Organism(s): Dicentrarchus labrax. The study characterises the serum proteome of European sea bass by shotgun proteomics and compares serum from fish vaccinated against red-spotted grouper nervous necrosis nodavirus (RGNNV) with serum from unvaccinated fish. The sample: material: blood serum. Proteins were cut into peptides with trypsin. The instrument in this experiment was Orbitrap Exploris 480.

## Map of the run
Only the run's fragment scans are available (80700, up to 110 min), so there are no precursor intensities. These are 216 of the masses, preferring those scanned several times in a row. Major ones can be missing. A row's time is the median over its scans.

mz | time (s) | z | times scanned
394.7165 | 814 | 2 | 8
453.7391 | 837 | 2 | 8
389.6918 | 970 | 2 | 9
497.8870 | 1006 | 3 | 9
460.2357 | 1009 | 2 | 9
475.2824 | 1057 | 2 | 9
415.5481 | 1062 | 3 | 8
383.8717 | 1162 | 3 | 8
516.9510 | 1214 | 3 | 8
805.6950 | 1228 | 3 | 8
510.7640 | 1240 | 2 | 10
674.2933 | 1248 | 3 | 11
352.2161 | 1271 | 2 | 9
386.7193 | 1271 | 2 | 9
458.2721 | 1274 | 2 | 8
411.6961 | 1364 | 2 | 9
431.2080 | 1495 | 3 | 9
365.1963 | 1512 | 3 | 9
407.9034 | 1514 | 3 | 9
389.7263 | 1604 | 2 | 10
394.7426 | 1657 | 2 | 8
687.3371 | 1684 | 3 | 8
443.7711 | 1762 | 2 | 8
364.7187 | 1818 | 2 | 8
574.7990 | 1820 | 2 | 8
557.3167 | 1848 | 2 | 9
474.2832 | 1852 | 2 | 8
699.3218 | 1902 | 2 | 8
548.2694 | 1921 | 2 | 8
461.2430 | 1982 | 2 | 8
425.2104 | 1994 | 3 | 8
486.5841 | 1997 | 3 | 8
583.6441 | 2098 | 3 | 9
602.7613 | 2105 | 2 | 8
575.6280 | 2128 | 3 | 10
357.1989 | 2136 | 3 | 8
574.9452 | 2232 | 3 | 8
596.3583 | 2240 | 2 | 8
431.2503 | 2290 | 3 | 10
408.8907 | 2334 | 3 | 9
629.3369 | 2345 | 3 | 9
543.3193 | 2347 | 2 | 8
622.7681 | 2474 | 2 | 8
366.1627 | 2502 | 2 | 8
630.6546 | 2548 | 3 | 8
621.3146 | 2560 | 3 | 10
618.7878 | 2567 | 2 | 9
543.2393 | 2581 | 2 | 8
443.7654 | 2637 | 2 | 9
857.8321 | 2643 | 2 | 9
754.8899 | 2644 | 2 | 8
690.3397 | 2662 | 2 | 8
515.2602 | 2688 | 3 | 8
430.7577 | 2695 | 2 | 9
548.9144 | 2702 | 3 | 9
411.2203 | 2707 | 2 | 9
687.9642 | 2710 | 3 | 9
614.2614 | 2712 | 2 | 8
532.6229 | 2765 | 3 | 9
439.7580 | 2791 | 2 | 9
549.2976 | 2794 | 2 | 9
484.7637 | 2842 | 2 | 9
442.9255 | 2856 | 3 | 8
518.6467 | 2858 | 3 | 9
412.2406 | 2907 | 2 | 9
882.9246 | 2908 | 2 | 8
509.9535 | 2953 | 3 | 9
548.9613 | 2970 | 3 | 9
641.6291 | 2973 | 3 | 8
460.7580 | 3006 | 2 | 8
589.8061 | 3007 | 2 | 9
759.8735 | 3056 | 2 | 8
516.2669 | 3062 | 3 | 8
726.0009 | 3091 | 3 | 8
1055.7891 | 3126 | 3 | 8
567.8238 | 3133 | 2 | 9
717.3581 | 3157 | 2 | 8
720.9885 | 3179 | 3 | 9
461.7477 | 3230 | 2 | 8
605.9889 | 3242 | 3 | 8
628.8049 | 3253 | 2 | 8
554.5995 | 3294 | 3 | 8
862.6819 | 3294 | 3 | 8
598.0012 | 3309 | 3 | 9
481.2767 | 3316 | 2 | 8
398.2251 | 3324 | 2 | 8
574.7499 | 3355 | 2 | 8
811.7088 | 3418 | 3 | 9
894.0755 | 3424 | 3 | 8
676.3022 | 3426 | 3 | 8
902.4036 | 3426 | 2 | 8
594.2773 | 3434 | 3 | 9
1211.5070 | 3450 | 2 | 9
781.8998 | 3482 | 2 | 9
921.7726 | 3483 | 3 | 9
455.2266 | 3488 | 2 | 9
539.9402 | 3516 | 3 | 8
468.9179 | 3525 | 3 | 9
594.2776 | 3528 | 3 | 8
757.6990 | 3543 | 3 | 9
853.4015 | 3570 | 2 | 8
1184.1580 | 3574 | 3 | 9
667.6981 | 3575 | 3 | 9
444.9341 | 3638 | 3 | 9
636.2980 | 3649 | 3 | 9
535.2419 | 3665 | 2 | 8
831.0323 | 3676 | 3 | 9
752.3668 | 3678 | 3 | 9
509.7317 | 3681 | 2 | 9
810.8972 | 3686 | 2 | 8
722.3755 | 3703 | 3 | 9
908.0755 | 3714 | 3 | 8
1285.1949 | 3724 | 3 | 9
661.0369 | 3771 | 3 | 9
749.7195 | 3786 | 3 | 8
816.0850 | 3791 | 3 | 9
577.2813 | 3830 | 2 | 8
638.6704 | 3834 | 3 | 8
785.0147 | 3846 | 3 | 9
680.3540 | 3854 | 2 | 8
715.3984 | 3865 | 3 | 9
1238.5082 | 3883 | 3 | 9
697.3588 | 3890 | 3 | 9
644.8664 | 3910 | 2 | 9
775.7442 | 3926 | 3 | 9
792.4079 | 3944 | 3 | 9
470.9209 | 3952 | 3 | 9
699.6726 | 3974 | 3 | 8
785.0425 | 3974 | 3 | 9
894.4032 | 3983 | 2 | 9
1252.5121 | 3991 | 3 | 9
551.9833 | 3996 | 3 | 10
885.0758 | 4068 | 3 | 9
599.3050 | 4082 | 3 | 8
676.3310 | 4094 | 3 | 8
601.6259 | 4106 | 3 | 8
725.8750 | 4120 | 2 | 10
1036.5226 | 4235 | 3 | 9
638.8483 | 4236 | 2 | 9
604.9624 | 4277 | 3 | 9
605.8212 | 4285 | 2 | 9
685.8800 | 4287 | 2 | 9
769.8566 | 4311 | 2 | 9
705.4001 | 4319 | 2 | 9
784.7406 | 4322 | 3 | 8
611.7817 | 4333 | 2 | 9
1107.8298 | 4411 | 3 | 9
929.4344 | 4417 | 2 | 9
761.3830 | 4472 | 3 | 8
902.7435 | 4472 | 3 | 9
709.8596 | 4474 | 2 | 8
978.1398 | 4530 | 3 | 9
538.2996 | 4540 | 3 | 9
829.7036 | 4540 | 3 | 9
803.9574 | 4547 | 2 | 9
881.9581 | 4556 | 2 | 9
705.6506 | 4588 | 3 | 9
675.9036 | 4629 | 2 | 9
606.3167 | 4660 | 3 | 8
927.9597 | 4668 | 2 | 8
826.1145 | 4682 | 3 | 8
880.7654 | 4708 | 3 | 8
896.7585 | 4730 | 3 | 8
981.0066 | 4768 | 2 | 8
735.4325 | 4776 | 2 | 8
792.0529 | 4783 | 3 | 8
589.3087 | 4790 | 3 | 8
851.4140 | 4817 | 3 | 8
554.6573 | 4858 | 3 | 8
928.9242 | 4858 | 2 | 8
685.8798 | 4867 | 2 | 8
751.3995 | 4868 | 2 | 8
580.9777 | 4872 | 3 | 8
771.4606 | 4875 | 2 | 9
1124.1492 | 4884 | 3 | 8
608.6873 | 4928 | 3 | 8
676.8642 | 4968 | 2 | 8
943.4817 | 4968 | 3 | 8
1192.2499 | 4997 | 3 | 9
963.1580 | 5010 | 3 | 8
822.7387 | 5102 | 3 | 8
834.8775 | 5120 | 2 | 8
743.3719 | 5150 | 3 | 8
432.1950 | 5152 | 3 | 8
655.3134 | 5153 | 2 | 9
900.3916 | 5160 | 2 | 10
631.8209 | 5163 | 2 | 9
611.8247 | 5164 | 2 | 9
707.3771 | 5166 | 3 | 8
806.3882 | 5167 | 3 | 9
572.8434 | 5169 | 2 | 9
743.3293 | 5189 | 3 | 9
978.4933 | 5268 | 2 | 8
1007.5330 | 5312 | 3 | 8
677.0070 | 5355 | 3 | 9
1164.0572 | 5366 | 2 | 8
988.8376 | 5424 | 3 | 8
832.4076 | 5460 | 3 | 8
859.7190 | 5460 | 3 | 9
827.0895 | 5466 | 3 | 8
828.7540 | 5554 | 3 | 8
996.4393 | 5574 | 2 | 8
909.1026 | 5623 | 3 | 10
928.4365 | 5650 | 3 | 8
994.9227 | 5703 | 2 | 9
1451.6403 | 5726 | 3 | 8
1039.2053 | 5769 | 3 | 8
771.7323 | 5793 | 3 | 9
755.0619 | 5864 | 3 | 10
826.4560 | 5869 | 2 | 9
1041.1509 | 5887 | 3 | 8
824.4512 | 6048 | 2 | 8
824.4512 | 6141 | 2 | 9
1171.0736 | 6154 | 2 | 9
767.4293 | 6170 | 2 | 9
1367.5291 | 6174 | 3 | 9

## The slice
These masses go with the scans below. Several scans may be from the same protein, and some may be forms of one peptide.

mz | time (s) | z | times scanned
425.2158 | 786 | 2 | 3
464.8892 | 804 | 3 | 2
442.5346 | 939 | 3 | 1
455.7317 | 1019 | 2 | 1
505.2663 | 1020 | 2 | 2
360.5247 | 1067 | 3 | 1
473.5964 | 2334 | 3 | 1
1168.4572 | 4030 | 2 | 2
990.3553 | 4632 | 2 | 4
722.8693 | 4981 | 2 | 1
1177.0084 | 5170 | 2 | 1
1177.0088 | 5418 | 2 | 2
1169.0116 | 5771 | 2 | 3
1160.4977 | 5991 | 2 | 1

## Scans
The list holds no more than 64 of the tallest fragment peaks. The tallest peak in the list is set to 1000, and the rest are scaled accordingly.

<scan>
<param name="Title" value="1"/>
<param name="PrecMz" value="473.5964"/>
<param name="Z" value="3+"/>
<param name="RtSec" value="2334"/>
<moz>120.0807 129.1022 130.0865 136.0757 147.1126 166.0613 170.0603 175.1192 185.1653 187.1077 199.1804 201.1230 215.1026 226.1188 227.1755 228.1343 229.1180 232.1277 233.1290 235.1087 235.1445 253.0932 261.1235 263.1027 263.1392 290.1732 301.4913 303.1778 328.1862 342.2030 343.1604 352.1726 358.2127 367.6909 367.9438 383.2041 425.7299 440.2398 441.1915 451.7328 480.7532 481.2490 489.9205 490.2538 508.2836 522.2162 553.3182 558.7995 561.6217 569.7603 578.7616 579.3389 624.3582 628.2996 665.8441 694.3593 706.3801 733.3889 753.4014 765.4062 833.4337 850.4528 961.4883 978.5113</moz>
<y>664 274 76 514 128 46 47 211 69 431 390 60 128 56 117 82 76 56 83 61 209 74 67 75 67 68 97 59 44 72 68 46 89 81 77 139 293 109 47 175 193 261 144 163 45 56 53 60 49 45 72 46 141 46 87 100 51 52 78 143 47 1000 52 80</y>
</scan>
Annotation:
m/z 175.1192: y1
m/z 199.1804: a2
m/z 227.1755: b2
m/z 303.1778: y2
m/z 328.1862: internal-LDV
m/z 342.2030: b3
m/z 343.1604: internal-DVQ
m/z 425.7299: y7^2
m/z 440.2398: y3
m/z 480.7532: y8-H2O^2
m/z 481.2490: y8-NH3^2
m/z 553.3182: y4
m/z 624.3582: y5
m/z 753.4014: y6
m/z 833.4337: y7-NH3
m/z 850.4528: y7
m/z 961.4883: y8-NH3
m/z 978.5113: y8
Potential peptides:
#1 ILDVQPEALHQR (prob. 0.99)
Protein: Fructose-1,6-bisphosphatase isozyme 2 (A0A8C4I3W4)

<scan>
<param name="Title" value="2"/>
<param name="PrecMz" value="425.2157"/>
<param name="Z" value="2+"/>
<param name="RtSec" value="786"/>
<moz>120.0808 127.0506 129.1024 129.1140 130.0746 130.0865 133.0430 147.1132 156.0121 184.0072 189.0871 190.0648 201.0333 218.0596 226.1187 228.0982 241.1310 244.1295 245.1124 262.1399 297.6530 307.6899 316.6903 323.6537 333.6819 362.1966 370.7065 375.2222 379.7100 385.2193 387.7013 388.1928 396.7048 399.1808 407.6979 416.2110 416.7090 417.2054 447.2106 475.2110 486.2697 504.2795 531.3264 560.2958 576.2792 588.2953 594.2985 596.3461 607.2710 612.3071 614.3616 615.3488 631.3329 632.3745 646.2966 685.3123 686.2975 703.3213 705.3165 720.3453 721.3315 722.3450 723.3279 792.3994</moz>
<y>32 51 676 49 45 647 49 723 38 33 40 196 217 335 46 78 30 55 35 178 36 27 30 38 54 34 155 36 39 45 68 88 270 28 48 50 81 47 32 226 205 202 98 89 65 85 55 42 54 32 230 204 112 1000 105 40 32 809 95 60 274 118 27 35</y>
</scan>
Annotation:
m/z 129.1024: y1-H2O
m/z 129.1140: Imm-R
m/z 130.0865: y1-NH3
m/z 133.0430: Imm-C(cam)
m/z 147.1132: y1
m/z 190.0648: a2
m/z 218.0596: b2
m/z 244.1295: y2-H2O
m/z 245.1124: y2-NH3
m/z 262.1399: y2
m/z 316.6903: y5^2
m/z 375.2222: y3
m/z 385.2193: internal-RLD
m/z 387.7013: y6-H2O^2
m/z 388.1928: y6-NH3^2
m/z 396.7048: y6^2
m/z 416.2110: prec-H2O^2
m/z 447.2106: a4
m/z 475.2110: b4
m/z 486.2697: internal-TRLD
m/z 531.3264: y4
m/z 560.2958: a5
m/z 588.2953: b5
m/z 614.3616: y5-H2O
m/z 615.3488: y5-NH3
m/z 632.3745: y5
m/z 685.3123: b6-H2O
m/z 686.2975: b6-NH3
m/z 703.3213: b6
m/z 792.3994: y6
Potential peptides:
#1 GC[+57.0215]TRLDK (prob. 0.99)
Protein: Uncharacterized protein (A0A8P4G9E3)

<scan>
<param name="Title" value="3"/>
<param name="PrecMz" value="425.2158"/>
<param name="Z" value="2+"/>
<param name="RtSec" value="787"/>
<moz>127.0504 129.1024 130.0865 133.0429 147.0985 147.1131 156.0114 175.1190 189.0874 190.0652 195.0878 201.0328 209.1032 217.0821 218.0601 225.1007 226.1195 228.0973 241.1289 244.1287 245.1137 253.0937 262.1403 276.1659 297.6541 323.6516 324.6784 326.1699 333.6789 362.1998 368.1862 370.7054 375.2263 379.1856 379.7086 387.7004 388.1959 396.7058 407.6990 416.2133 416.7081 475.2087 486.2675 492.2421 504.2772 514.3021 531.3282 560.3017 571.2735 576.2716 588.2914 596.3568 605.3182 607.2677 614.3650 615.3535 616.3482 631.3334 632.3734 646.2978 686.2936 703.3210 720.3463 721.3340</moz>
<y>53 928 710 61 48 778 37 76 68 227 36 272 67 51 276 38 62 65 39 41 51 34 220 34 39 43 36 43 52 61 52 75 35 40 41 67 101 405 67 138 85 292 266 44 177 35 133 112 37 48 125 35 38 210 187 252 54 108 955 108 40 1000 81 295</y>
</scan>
Same precursor as scan 2 and at about the same time. The peaks in common include scan 2's b5, b6, y1, y2, y3, y4, y5 and y6^2.
Annotation:
m/z 129.1024: y1-H2O
m/z 130.0865: y1-NH3
m/z 133.0429: Imm-C(cam)
m/z 147.1131: y1
m/z 190.0652: a2
m/z 218.0601: b2
m/z 244.1287: y2-H2O
m/z 245.1137: y2-NH3
m/z 262.1403: y2
m/z 375.2263: y3
m/z 387.7004: y6-H2O^2
m/z 388.1959: y6-NH3^2
m/z 396.7058: y6^2
m/z 416.2133: prec-H2O^2
m/z 416.7081: prec-NH3^2
m/z 475.2087: b4
m/z 486.2675: internal-TRLD
m/z 514.3021: y4-NH3
m/z 531.3282: y4
m/z 560.3017: a5
m/z 588.2914: b5
m/z 614.3650: y5-H2O
m/z 615.3535: y5-NH3
m/z 632.3734: y5
m/z 686.2936: b6-NH3
m/z 703.3210: b6
Potential peptides:
#1 GC[+57.0215]TRLDK (prob. 0.99)
Protein: Uncharacterized protein (A0A8P4G9E3)

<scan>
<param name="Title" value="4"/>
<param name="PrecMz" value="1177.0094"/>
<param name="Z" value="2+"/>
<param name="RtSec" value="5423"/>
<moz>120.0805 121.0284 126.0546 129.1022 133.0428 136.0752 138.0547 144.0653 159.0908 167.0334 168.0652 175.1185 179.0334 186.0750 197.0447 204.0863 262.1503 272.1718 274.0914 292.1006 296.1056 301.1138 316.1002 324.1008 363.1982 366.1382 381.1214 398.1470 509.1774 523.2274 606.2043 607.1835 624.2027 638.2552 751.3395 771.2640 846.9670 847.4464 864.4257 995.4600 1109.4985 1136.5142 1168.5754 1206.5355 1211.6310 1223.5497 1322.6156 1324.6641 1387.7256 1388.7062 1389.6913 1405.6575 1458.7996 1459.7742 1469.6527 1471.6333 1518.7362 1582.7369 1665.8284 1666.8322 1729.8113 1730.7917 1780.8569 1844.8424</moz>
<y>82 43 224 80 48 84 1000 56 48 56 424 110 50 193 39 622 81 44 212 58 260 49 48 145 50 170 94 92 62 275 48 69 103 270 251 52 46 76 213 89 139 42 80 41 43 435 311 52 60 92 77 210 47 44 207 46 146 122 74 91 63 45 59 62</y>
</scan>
Annotation:
m/z 120.0805: Imm-F
m/z 133.0428: a1
m/z 136.0752: Imm-Y
m/z 175.1185: y1
m/z 262.1503: y2
m/z 296.1056: a2
m/z 301.1138: internal-GQD
m/z 324.1008: b2
m/z 363.1982: y3
m/z 381.1214: b3
m/z 509.1774: b4
m/z 523.2274: y4
m/z 607.1835: b5-NH3
m/z 624.2027: b5
m/z 638.2552: y5
m/z 751.3395: y6
m/z 864.4257: y7
m/z 995.4600: y8
m/z 1109.4985: y9
m/z 1223.5497: y10
m/z 1322.6156: y11
m/z 1405.6575: y12-CH4SO
m/z 1469.6527: y12
m/z 1518.7362: y13-CH4SO
m/z 1582.7369: y13
m/z 1729.8113: y14
m/z 1844.8424: y15
Potential peptides:
#1 C[+57.0215]YGQDFLM[+15.9949]VNNMLLDC[+57.0215]TSR (prob. 0.99)
Protein: Uncharacterized protein (A0A8P4G9E3)

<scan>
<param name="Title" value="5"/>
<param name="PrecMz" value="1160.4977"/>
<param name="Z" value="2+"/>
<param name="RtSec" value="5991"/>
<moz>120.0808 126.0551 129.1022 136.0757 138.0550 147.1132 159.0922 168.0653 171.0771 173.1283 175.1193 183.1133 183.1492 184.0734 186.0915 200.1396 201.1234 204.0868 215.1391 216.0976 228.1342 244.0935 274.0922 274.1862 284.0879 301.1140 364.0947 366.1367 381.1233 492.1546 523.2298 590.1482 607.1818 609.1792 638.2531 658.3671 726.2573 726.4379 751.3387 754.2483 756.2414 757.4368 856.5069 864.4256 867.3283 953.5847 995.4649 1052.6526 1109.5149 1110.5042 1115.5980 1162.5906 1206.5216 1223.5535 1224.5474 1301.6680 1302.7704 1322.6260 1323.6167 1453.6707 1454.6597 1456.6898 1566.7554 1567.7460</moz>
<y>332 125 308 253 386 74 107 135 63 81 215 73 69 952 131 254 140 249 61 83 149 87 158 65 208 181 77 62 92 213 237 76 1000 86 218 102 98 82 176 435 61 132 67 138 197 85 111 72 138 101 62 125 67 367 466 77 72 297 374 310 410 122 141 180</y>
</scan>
Relative to scan 4, this peptide measures about 33.02 Da lighter. Shared peaks include that scan's y4, y5, y6, y7, y8, y9, y10 and y11.
Annotation:
m/z 120.0808: Imm-F
m/z 136.0757: Imm-Y
m/z 175.1193: y1
m/z 216.0976: internal-QD-CO
m/z 244.0935: internal-QD
m/z 301.1140: internal-GQD
m/z 364.0947: b3
m/z 492.1546: b4
m/z 523.2298: y4
m/z 590.1482: b5-NH3
m/z 607.1818: b5
m/z 638.2531: y5
m/z 726.2573: a6
m/z 751.3387: y6
m/z 754.2483: b6
m/z 864.4256: y7
m/z 867.3283: b7
m/z 995.4649: y8
m/z 1109.5149: y9
m/z 1206.5216: y10-NH3
m/z 1223.5535: y10
m/z 1224.5474: y10 M+1
m/z 1322.6260: y11
m/z 1453.6707: y12
m/z 1566.7554: y13
m/z 1567.7460: y13 M+1
Potential peptides:
#1 C[+39.9949]YGQDFLMVNNMLLDC[+57.0215]TSR (prob. 0.70)
Protein: Uncharacterized protein (A0A8P4G9E3), if the peptide is right

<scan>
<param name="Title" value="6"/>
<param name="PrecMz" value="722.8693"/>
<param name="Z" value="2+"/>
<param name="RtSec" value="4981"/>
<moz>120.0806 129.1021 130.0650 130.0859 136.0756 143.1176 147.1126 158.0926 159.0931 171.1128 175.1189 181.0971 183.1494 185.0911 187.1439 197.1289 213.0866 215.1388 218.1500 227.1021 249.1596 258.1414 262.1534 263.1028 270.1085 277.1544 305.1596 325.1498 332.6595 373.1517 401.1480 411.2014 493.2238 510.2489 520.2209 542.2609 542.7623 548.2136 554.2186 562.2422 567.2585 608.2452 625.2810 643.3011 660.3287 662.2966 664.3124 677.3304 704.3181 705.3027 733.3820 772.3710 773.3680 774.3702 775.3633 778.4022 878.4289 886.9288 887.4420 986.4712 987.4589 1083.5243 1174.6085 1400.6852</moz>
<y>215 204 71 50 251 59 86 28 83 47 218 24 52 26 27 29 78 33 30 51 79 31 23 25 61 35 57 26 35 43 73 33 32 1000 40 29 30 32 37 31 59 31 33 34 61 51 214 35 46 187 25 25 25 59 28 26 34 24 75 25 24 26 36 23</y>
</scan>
Annotation: no assignments
Potential peptides: no confident match

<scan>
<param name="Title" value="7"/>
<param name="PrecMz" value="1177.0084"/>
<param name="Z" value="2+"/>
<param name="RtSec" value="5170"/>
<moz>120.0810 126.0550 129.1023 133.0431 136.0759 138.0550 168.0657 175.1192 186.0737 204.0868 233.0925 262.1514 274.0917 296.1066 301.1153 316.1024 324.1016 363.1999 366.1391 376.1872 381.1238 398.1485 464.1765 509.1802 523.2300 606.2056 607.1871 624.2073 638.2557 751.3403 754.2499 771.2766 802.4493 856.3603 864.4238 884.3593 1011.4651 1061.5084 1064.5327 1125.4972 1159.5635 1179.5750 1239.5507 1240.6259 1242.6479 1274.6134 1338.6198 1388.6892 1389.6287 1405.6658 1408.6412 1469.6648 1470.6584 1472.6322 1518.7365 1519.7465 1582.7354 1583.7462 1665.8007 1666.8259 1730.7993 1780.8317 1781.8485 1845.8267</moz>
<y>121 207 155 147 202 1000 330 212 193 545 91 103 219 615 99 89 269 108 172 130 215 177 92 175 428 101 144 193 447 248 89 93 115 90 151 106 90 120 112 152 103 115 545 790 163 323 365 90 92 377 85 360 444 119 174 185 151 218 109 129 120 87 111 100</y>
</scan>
Same precursor as scan 4, but 4 min earlier. A modification may sit on another residue here, which would move the fragments between the two sites. Shared peaks include scan 4's y2, y3, y4, y5, y6, y7, y12 and y13.
Annotation:
m/z 120.0810: Imm-F
m/z 133.0431: a1
m/z 136.0759: Imm-Y
m/z 175.1192: y1
m/z 262.1514: y2
m/z 296.1066: a2
m/z 301.1153: internal-GQD
m/z 324.1016: b2
m/z 363.1999: y3
m/z 376.1872: internal-DFL
m/z 381.1238: b3
m/z 464.1765: internal-YGQD
m/z 509.1802: b4
m/z 523.2300: y4
m/z 606.2056: b5-H2O
m/z 607.1871: b5-NH3
m/z 624.2073: b5
m/z 638.2557: y5
m/z 751.3403: y6
m/z 754.2499: b6-NH3
m/z 771.2766: b6
m/z 864.4238: y7
m/z 884.3593: b7
m/z 1011.4651: y8
m/z 1061.5084: y9-CH4SO
m/z 1125.4972: y9
m/z 1239.5507: y10
m/z 1274.6134: y11-CH4SO
m/z 1338.6198: y11
m/z 1405.6658: y12-CH4SO
m/z 1469.6648: y12
m/z 1470.6584: y12 M+1
m/z 1518.7365: y13-CH4SO
m/z 1519.7465: y13-CH4SO M+1
m/z 1582.7354: y13
m/z 1583.7462: y13 M+1
m/z 1665.8007: y14-CH4SO
m/z 1780.8317: y15-CH4SO
m/z 1781.8485: y15-CH4SO M+1
Potential peptides:
#1 C[+57.0215]YGQDFLMVNNM[+15.9949]LLDC[+57.0215]TSR (prob. 0.99)
Protein: Uncharacterized protein (A0A8P4G9E3)

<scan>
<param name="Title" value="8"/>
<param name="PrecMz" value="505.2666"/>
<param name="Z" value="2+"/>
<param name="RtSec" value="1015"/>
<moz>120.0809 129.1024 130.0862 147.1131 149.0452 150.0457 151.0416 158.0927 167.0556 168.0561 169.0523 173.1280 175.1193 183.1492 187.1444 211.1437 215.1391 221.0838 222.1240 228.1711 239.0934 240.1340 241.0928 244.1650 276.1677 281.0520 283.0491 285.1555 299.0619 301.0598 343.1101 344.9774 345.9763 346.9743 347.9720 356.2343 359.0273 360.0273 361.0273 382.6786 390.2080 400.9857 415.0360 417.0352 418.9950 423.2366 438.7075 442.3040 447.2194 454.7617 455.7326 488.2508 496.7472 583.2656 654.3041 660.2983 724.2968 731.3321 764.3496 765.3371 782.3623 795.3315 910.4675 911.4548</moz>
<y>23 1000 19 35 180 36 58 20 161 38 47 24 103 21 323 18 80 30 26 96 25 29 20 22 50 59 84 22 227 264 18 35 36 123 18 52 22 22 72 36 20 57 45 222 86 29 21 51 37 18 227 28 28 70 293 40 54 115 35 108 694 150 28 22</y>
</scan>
Annotation:
m/z 120.0809: Imm-F
m/z 158.0927: y1-NH3
m/z 175.1193: y1
m/z 211.1437: b2-NH3
m/z 228.1711: b2
m/z 276.1677: y2
m/z 356.2343: b3
m/z 382.6786: y6-H2O^2
m/z 423.2366: y3
m/z 447.2194: y7-NH3^2
m/z 455.7326: y7^2
m/z 583.2656: y4
m/z 654.3041: y5
m/z 764.3496: y6-H2O
m/z 765.3371: y6-NH3
m/z 782.3623: y6
Potential peptides:
#1 VKQAC[+57.0215]FTR (prob. 0.99)
Protein: Uncharacterized protein (A0A8P4G9E3)

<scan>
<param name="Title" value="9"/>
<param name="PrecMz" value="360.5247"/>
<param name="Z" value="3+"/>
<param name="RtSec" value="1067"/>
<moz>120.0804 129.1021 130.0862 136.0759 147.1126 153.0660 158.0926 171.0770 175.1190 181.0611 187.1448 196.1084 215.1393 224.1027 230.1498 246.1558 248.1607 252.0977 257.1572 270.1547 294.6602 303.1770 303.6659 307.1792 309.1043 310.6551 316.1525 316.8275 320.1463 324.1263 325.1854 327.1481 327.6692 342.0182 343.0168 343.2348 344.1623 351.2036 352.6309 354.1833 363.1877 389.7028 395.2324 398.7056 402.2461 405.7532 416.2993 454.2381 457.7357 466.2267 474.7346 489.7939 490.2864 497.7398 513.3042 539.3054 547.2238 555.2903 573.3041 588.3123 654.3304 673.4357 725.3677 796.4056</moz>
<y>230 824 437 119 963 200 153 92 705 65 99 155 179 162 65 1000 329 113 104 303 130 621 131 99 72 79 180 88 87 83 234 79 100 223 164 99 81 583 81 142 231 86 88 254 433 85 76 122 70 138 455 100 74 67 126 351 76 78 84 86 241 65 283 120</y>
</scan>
Annotation: no assignments
Potential peptides: unidentified

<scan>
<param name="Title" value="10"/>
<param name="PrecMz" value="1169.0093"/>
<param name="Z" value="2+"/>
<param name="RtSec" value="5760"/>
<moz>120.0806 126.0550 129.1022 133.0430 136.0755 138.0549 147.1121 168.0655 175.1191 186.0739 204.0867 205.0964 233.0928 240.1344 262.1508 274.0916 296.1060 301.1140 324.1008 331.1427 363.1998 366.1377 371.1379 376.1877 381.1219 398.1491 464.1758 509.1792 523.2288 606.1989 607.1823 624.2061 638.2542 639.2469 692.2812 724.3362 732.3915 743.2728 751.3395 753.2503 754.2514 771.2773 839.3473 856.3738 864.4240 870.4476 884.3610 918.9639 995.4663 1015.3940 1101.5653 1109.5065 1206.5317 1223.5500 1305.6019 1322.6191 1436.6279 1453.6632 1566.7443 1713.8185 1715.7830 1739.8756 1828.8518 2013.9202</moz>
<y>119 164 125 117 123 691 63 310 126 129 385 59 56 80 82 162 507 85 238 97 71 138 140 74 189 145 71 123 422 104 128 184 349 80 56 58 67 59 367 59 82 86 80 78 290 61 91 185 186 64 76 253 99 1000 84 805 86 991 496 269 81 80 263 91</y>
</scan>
Relative to scan 7, this peptide measures about 16.00 Da lighter. The peaks in common include scan 7's b7, y1, y2, y3, y4, y5, y6 and y7. Shifted by that mass: scan 7's y8 to 995.4663, y9 to 1109.5065, y10 to 1223.5500, y11 to 1322.6191, y12 to 1453.6632.
Annotation:
m/z 120.0806: Imm-F
m/z 133.0430: a1
m/z 136.0755: Imm-Y
m/z 175.1191: y1
m/z 262.1508: y2
m/z 296.1060: a2
m/z 301.1140: internal-GQD
m/z 324.1008: b2
m/z 363.1998: y3
m/z 376.1877: internal-DFL
m/z 381.1219: b3
m/z 464.1758: internal-YGQD
m/z 509.1792: b4
m/z 523.2288: y4
m/z 606.1989: b5-H2O
m/z 607.1823: b5-NH3
m/z 624.2061: b5
m/z 638.2542: y5
m/z 751.3395: y6
m/z 754.2514: b6-NH3
m/z 771.2773: b6
m/z 864.4240: y7
m/z 884.3610: b7
m/z 995.4663: y8
m/z 1015.3940: b8
m/z 1109.5065: y9
m/z 1206.5317: y10-NH3
m/z 1223.5500: y10
m/z 1305.6019: y11-NH3
m/z 1322.6191: y11
m/z 1436.6279: y12-NH3
m/z 1453.6632: y12
m/z 1566.7443: y13
m/z 1713.8185: y14
m/z 1828.8518: y15
m/z 2013.9202: y17
Potential peptides:
#1 C[+57.0215]YGQDFLMVNNMLLDC[+57.0215]TSR (prob. 0.99)
Protein: Uncharacterized protein (A0A8P4G9E3)

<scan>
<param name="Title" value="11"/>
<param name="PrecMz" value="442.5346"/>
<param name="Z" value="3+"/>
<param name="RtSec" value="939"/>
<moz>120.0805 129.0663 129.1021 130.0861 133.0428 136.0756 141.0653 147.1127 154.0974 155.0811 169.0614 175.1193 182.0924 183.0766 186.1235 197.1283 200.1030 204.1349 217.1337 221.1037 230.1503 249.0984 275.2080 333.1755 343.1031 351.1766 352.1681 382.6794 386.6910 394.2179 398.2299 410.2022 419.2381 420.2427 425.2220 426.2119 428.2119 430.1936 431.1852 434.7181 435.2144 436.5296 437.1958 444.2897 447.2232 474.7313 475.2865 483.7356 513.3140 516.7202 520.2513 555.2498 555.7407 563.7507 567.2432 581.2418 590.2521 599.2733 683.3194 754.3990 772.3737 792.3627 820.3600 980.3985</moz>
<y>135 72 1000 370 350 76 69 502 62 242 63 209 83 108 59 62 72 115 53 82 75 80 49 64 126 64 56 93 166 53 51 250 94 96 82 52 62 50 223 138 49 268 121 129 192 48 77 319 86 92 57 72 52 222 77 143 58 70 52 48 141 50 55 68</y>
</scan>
Annotation:
m/z 120.0805: Imm-F
m/z 129.1021: y1-H2O
m/z 130.0861: y1-NH3
m/z 133.0428: Imm-C(cam)
m/z 147.1127: y1
m/z 182.0924: b2-H2O
m/z 183.0766: b2-NH3
m/z 200.1030: b2
m/z 333.1755: y3
m/z 343.1031: b3-NH3
m/z 382.6794: b6^2
m/z 410.2022: y7^2
m/z 430.1936: y4-NH3
m/z 431.1852: b7-H2O^2
m/z 436.5296: prec-H2O^3
m/z 447.2232: y4
m/z 474.7313: y8-H2O^2
m/z 483.7356: y8^2
m/z 516.7202: b9-H2O^2
m/z 520.2513: internal-FTRN[+0.9840]
m/z 563.7507: y9^2
m/z 581.2418: b10-H2O^2
m/z 590.2521: b10^2
m/z 599.2733: y10^2
Potential peptides:
#1 QAC[+57.0215]FTRN[+0.9840]NGEK (prob. 0.70)
#2 QAC[+57.0215]FTRNN[+0.9840]GEK (prob. 0.25)
Protein: Uncharacterized protein (A0A8P4G9E3)

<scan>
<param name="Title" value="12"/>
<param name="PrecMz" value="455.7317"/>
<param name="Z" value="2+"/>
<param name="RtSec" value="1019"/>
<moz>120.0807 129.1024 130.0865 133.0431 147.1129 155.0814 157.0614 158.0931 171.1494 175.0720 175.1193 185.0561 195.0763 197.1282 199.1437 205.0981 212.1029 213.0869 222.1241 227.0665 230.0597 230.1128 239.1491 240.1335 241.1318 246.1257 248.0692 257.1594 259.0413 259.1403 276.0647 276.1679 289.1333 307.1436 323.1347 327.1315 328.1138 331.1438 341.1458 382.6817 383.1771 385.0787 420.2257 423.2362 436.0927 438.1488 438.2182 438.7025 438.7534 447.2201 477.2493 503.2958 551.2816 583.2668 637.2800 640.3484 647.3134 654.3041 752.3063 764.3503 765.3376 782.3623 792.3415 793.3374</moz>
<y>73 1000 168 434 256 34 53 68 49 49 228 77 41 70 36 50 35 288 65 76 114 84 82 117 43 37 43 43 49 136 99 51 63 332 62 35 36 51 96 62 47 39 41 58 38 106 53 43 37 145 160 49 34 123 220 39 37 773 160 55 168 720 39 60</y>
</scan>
Against scan 8, the neutral mass is about 99.07 Da lighter. The peaks in common include that scan's y1, y2, y3, y4, y5 and y6. Shifted by that mass: scan 8's b3 to 257.1594 (b2 here).
Annotation:
m/z 120.0807: Imm-F
m/z 133.0431: Imm-C(cam)
m/z 158.0931: y1-NH3
m/z 175.1193: y1
m/z 239.1491: b2-H2O
m/z 240.1335: b2-NH3
m/z 257.1594: b2
m/z 259.1403: y2-NH3
m/z 276.1679: y2
m/z 382.6817: y6-H2O^2
m/z 423.2362: y3
m/z 447.2201: prec-NH3^2
m/z 583.2668: y4
m/z 637.2800: y5-NH3
m/z 654.3041: y5
m/z 764.3503: y6-H2O
m/z 765.3376: y6-NH3
m/z 782.3623: y6
Potential peptides:
#1 KQAC[+57.0215]FTR (prob. 0.99)
Protein: Uncharacterized protein (A0A8P4G9E3)

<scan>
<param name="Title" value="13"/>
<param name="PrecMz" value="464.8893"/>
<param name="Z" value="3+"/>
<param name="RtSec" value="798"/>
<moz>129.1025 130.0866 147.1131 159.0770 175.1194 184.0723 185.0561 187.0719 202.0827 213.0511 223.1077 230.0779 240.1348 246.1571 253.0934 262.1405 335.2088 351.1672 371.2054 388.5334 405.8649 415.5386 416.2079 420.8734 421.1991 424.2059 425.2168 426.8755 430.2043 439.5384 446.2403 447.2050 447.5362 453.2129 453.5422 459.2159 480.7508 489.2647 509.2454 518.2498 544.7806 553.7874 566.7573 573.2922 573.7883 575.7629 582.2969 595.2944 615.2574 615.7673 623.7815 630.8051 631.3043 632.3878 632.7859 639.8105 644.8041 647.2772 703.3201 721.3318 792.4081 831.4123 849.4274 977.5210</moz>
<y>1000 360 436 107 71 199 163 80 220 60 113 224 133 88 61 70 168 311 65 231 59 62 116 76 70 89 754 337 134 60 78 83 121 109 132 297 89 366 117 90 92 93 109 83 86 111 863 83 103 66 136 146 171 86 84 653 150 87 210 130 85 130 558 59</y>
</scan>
Compared with scan 2, the neutral mass is about 543.23 Da heavier. Shared peaks include scan 2's y1, y2 and y6.
Annotation:
m/z 129.1025: y1-H2O
m/z 130.0866: y1-NH3
m/z 147.1131: y1
m/z 159.0770: internal-GE-CO
m/z 187.0719: internal-GE
m/z 202.0827: a2
m/z 213.0511: b2-NH3
m/z 230.0779: b2
m/z 262.1405: y2
m/z 388.5334: y10^3
m/z 416.2079: y7-H2O^2
m/z 425.2168: y7^2
m/z 426.8755: y11^3
m/z 447.2050: internal-KGC[+57.0215]T
m/z 459.2159: prec-NH3^3
m/z 480.7508: y8-NH3^2
m/z 489.2647: y8^2
m/z 544.7806: y9-H2O^2
m/z 553.7874: y9^2
m/z 573.2922: y10-H2O^2
m/z 573.7883: y10-NH3^2
m/z 582.2969: y10^2
m/z 623.7815: b11^2
m/z 630.8051: y11-H2O^2
m/z 631.3043: y11-H2O^2 M+1
m/z 639.8105: y11^2
m/z 792.4081: y6
m/z 831.4123: y7-H2O
m/z 849.4274: y7
m/z 977.5210: y8
Potential peptides:
#1 NN[+0.9840]GEKGC[+57.0215]TRLDK (prob. 0.98)
Protein: Uncharacterized protein (A0A8P4G9E3)

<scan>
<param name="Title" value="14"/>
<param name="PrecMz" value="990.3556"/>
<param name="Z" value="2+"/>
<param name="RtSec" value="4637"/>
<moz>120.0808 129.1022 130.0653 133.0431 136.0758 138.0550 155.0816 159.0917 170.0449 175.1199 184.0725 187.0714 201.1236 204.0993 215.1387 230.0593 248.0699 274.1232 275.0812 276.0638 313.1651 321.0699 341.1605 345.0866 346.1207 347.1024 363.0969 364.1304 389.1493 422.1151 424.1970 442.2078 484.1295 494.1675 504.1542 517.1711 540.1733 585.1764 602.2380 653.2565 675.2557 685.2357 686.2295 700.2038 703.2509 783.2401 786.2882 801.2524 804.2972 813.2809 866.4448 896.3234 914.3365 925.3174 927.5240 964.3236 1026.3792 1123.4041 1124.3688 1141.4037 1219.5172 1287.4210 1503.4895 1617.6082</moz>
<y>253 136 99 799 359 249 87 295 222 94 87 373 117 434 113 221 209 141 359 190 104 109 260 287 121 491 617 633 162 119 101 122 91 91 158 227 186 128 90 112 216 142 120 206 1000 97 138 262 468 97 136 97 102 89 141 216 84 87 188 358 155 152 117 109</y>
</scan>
Annotation:
m/z 133.0431: a1
m/z 136.0758: Imm-Y
m/z 155.0816: internal-PG
m/z 159.0917: Imm-W
m/z 187.0714: y2-NH3
m/z 204.0993: y2
m/z 230.0593: b2-H2O
m/z 248.0699: b2
m/z 274.1232: internal-LC[+57.0215]
m/z 275.0812: internal-C[+57.0215]N
m/z 321.0699: internal-C[+57.0215]C[+57.0215]
m/z 341.1605: internal-PGW
m/z 345.0866: b3-H2O
m/z 346.1207: y3-H2O
m/z 347.1024: y3-NH3
m/z 363.0969: b3
m/z 364.1304: y3
m/z 389.1493: internal-DLC[+57.0215]
m/z 422.1151: internal-TC[+57.0215]C[+57.0215]
m/z 442.2078: internal-PGWT
m/z 484.1295: internal-C[+57.0215]C[+57.0215]Y
m/z 517.1711: b5
m/z 540.1733: internal-C[+57.0215]YTD
m/z 585.1764: internal-TC[+57.0215]C[+57.0215]Y
m/z 602.2380: internal-PGWTC[+57.0215]
m/z 675.2557: a6
m/z 685.2357: b6-H2O
m/z 703.2509: b6
m/z 786.2882: b7-H2O
m/z 804.2972: b7
m/z 964.3236: b8
m/z 1124.3688: b9
m/z 1287.4210: b10
m/z 1503.4895: b12
m/z 1617.6082: y13
Potential peptides:
#1 C[+57.0215]SDPGWTC[+57.0215]C[+57.0215]YTDLC[+57.0215]NA (prob. 0.99)
Protein: Uncharacterized protein (A0A8P4G9E3)

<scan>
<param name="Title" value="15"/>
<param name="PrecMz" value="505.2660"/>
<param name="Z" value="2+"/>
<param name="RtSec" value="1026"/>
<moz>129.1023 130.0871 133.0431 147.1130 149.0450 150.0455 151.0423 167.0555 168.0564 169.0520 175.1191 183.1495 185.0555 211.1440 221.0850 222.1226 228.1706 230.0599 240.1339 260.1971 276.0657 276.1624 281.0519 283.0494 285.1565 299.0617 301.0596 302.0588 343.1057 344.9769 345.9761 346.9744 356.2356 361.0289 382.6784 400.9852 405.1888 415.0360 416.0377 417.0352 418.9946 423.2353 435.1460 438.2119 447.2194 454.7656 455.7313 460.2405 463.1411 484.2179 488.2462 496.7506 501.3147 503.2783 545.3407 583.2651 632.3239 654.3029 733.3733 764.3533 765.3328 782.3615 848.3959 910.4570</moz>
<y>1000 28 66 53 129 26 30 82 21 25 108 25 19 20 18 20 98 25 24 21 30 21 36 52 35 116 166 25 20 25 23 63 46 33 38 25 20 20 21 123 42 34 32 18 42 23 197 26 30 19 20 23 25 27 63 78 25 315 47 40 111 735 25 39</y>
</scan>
The same precursor as scan 8 and at about the same time. Shared peaks include scan 8's b2, y1, y3, y4, y5, y6 and y7^2.
Annotation:
m/z 133.0431: Imm-C(cam)
m/z 175.1191: y1
m/z 211.1440: b2-NH3
m/z 228.1706: b2
m/z 382.6784: y6-H2O^2
m/z 423.2353: y3
m/z 447.2194: y7-NH3^2
m/z 455.7313: y7^2
m/z 496.7506: prec-NH3^2
m/z 583.2651: y4
m/z 654.3029: y5
m/z 764.3533: y6-H2O
m/z 765.3328: y6-NH3
m/z 782.3615: y6
m/z 910.4570: y7
Potential peptides:
#1 VKQAC[+57.0215]FTR (prob. 0.99)
Protein: Uncharacterized protein (A0A8P4G9E3)

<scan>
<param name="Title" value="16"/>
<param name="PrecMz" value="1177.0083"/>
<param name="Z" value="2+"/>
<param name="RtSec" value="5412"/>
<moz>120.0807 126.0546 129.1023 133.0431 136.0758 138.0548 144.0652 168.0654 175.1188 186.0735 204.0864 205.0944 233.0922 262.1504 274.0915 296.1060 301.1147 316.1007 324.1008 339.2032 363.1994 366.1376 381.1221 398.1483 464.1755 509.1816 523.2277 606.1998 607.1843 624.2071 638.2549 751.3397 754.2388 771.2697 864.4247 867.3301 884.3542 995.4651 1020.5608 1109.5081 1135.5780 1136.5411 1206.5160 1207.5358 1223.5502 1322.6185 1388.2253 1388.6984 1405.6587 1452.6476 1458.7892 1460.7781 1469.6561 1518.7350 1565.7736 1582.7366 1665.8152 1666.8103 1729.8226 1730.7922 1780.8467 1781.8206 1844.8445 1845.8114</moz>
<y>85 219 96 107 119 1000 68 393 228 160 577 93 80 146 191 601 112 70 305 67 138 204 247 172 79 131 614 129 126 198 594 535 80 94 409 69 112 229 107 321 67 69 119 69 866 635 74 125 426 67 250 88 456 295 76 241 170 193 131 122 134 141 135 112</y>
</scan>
Same precursor as scan 7, but 4 min later. A modification may sit on another residue here, which would move the fragments between the two sites. Shared peaks include scan 7's y2, y3, y4, y5, y6, y7, y12 and y13.
Annotation:
m/z 120.0807: Imm-F
m/z 133.0431: a1
m/z 136.0758: Imm-Y
m/z 175.1188: y1
m/z 262.1504: y2
m/z 296.1060: a2
m/z 301.1147: internal-GQD
m/z 324.1008: b2
m/z 363.1994: y3
m/z 381.1221: b3
m/z 464.1755: internal-YGQD
m/z 509.1816: b4
m/z 523.2277: y4
m/z 606.1998: b5-H2O
m/z 607.1843: b5-NH3
m/z 624.2071: b5
m/z 638.2549: y5
m/z 751.3397: y6
m/z 771.2697: b6
m/z 864.4247: y7
m/z 867.3301: b7-NH3
m/z 884.3542: b7
m/z 995.4651: y8
m/z 1109.5081: y9
m/z 1206.5160: y10-NH3
m/z 1223.5502: y10
m/z 1322.6185: y11
m/z 1405.6587: y12-CH4SO
m/z 1469.6561: y12
m/z 1518.7350: y13-CH4SO
m/z 1582.7366: y13
m/z 1665.8152: y14-CH4SO
m/z 1666.8103: y14-CH4SO M+1
m/z 1844.8445: y15
Potential peptides:
#1 C[+57.0215]YGQDFLM[+15.9949]VNNMLLDC[+57.0215]TSR (prob. 0.99)
Protein: Uncharacterized protein (A0A8P4G9E3)

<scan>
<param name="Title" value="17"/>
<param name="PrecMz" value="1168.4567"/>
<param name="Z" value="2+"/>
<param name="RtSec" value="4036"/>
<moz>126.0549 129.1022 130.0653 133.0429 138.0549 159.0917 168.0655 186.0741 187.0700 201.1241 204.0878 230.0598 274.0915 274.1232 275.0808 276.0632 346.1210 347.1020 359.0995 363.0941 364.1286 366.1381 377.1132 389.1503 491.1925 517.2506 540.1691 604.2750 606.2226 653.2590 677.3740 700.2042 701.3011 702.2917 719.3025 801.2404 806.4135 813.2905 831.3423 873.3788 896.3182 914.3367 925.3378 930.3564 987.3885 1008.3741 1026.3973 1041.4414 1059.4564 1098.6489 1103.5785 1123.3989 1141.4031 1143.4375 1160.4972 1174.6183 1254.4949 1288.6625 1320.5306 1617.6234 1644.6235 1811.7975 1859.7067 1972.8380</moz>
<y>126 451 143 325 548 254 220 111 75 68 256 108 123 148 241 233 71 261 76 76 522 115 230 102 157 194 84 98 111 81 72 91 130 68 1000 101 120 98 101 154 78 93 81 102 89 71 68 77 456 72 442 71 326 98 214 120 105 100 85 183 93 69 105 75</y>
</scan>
Relative to scan 14, the neutral mass is about 356.20 Da heavier. Shared peaks include scan 14's y3 and y13. Moved by the same mass: scan 14's b2 to 604.2750 (b5 here), b3 to 719.3025 (b6 here), b5 to 873.3788 (b8 here), b6 to 1059.4564 (b9 here), b7 to 1160.4972 (b10 here).
Annotation:
m/z 133.0429: Imm-C(cam)
m/z 159.0917: Imm-W
m/z 187.0700: y2-NH3
m/z 201.1241: a2
m/z 346.1210: y3-H2O
m/z 347.1020: y3-NH3
m/z 363.0941: internal-C[+57.0215]SD
m/z 364.1286: y3
m/z 389.1503: internal-DLC[+57.0215]
m/z 491.1925: internal-DKC[+57.0215]S
m/z 517.2506: b4
m/z 604.2750: b5
m/z 719.3025: b6
m/z 873.3788: b8
m/z 930.3564: b15^2
m/z 1041.4414: b9-H2O
m/z 1059.4564: b9
m/z 1160.4972: b10
m/z 1320.5306: b11
m/z 1617.6234: y13
m/z 1859.7067: b15
Potential peptides:
#1 LDKC[+57.0215]SDPGWTC[+57.0215]C[+57.0215]YTDLC[+57.0215]NA (prob. 0.99)
Protein: Uncharacterized protein (A0A8P4G9E3)

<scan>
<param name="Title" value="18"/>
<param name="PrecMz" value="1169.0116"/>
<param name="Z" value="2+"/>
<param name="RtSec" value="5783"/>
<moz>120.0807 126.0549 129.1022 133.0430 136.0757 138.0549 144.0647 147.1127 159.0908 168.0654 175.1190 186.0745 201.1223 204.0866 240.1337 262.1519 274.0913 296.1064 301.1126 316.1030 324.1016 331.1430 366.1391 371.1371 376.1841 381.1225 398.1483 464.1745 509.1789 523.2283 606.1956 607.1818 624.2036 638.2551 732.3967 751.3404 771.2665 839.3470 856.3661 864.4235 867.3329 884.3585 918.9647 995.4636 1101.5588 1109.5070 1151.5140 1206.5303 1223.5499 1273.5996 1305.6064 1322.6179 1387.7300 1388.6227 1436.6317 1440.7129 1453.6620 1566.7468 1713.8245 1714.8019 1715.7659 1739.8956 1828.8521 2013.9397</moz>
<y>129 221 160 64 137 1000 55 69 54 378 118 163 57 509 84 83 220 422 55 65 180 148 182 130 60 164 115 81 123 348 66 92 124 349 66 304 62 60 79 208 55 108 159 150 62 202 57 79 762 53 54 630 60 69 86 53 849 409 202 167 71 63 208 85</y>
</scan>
Same precursor as scan 10 and at about the same time. Recurring here: scan 10's y9, y10, y11, y12, y13, y14, y15 and y17.
Annotation:
m/z 120.0807: Imm-F
m/z 133.0430: a1
m/z 136.0757: Imm-Y
m/z 175.1190: y1
m/z 262.1519: y2
m/z 296.1064: a2
m/z 301.1126: internal-GQD
m/z 324.1016: b2
m/z 376.1841: internal-DFL
m/z 381.1225: b3
m/z 464.1745: internal-YGQD
m/z 509.1789: b4
m/z 523.2283: y4
m/z 606.1956: b5-H2O
m/z 607.1818: b5-NH3
m/z 624.2036: b5
m/z 638.2551: y5
m/z 751.3404: y6
m/z 771.2665: b6
m/z 856.3661: a7
m/z 864.4235: y7
m/z 867.3329: b7-NH3
m/z 884.3585: b7
m/z 995.4636: y8
m/z 1109.5070: y9
m/z 1206.5303: y10-NH3
m/z 1223.5499: y10
m/z 1305.6064: y11-NH3
m/z 1322.6179: y11
m/z 1436.6317: y12-NH3
m/z 1453.6620: y12
m/z 1566.7468: y13
m/z 1713.8245: y14
m/z 1828.8521: y15
m/z 2013.9397: y17
Potential peptides:
#1 C[+57.0215]YGQDFLMVNNMLLDC[+57.0215]TSR (prob. 0.99)
Protein: Uncharacterized protein (A0A8P4G9E3)

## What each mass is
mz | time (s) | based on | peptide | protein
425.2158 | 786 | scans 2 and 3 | GC[+57.0215]TRLDK | Uncharacterized protein (A0A8P4G9E3)
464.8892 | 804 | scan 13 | NN[+0.9840]GEKGC[+57.0215]TRLDK | Uncharacterized protein (A0A8P4G9E3)
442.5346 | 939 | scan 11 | QAC[+57.0215]FTRN[+0.9840]NGEK (site uncertain) | Uncharacterized protein (A0A8P4G9E3)
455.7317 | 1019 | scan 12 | KQAC[+57.0215]FTR | Uncharacterized protein (A0A8P4G9E3)
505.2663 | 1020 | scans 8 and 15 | VKQAC[+57.0215]FTR | Uncharacterized protein (A0A8P4G9E3)
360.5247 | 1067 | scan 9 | unlabelled | -
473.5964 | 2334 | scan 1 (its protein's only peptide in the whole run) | ILDVQPEALHQR | Fructose-1,6-bisphosphatase isozyme 2 (A0A8C4I3W4) (rests on one peptide)
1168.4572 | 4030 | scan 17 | LDKC[+57.0215]SDPGWTC[+57.0215]C[+57.0215]YTDLC[+57.0215]NA | Uncharacterized protein (A0A8P4G9E3)
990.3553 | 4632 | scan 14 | C[+57.0215]SDPGWTC[+57.0215]C[+57.0215]YTDLC[+57.0215]NA | Uncharacterized protein (A0A8P4G9E3)
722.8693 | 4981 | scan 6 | unlabelled | -
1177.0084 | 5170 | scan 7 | C[+57.0215]YGQDFLMVNNM[+15.9949]LLDC[+57.0215]TSR | Uncharacterized protein (A0A8P4G9E3)
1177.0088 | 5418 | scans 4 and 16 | C[+57.0215]YGQDFLM[+15.9949]VNNMLLDC[+57.0215]TSR | Uncharacterized protein (A0A8P4G9E3)
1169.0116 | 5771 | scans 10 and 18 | C[+57.0215]YGQDFLMVNNMLLDC[+57.0215]TSR | Uncharacterized protein (A0A8P4G9E3)
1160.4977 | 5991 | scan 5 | C[+39.9949]YGQDFLMVNNMLLDC[+57.0215]TSR (uncertain) | Uncharacterized protein (A0A8P4G9E3), if the peptide is right

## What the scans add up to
- Scans 2, 3, 4, 7, 8, 10, 11, 12, 13, 14, 15, 16, 17 and 18: 8 peptides of Uncharacterized protein (A0A8P4G9E3). These scans cover residues 108-162 of its 162 residues. Scan 5 may belong here too.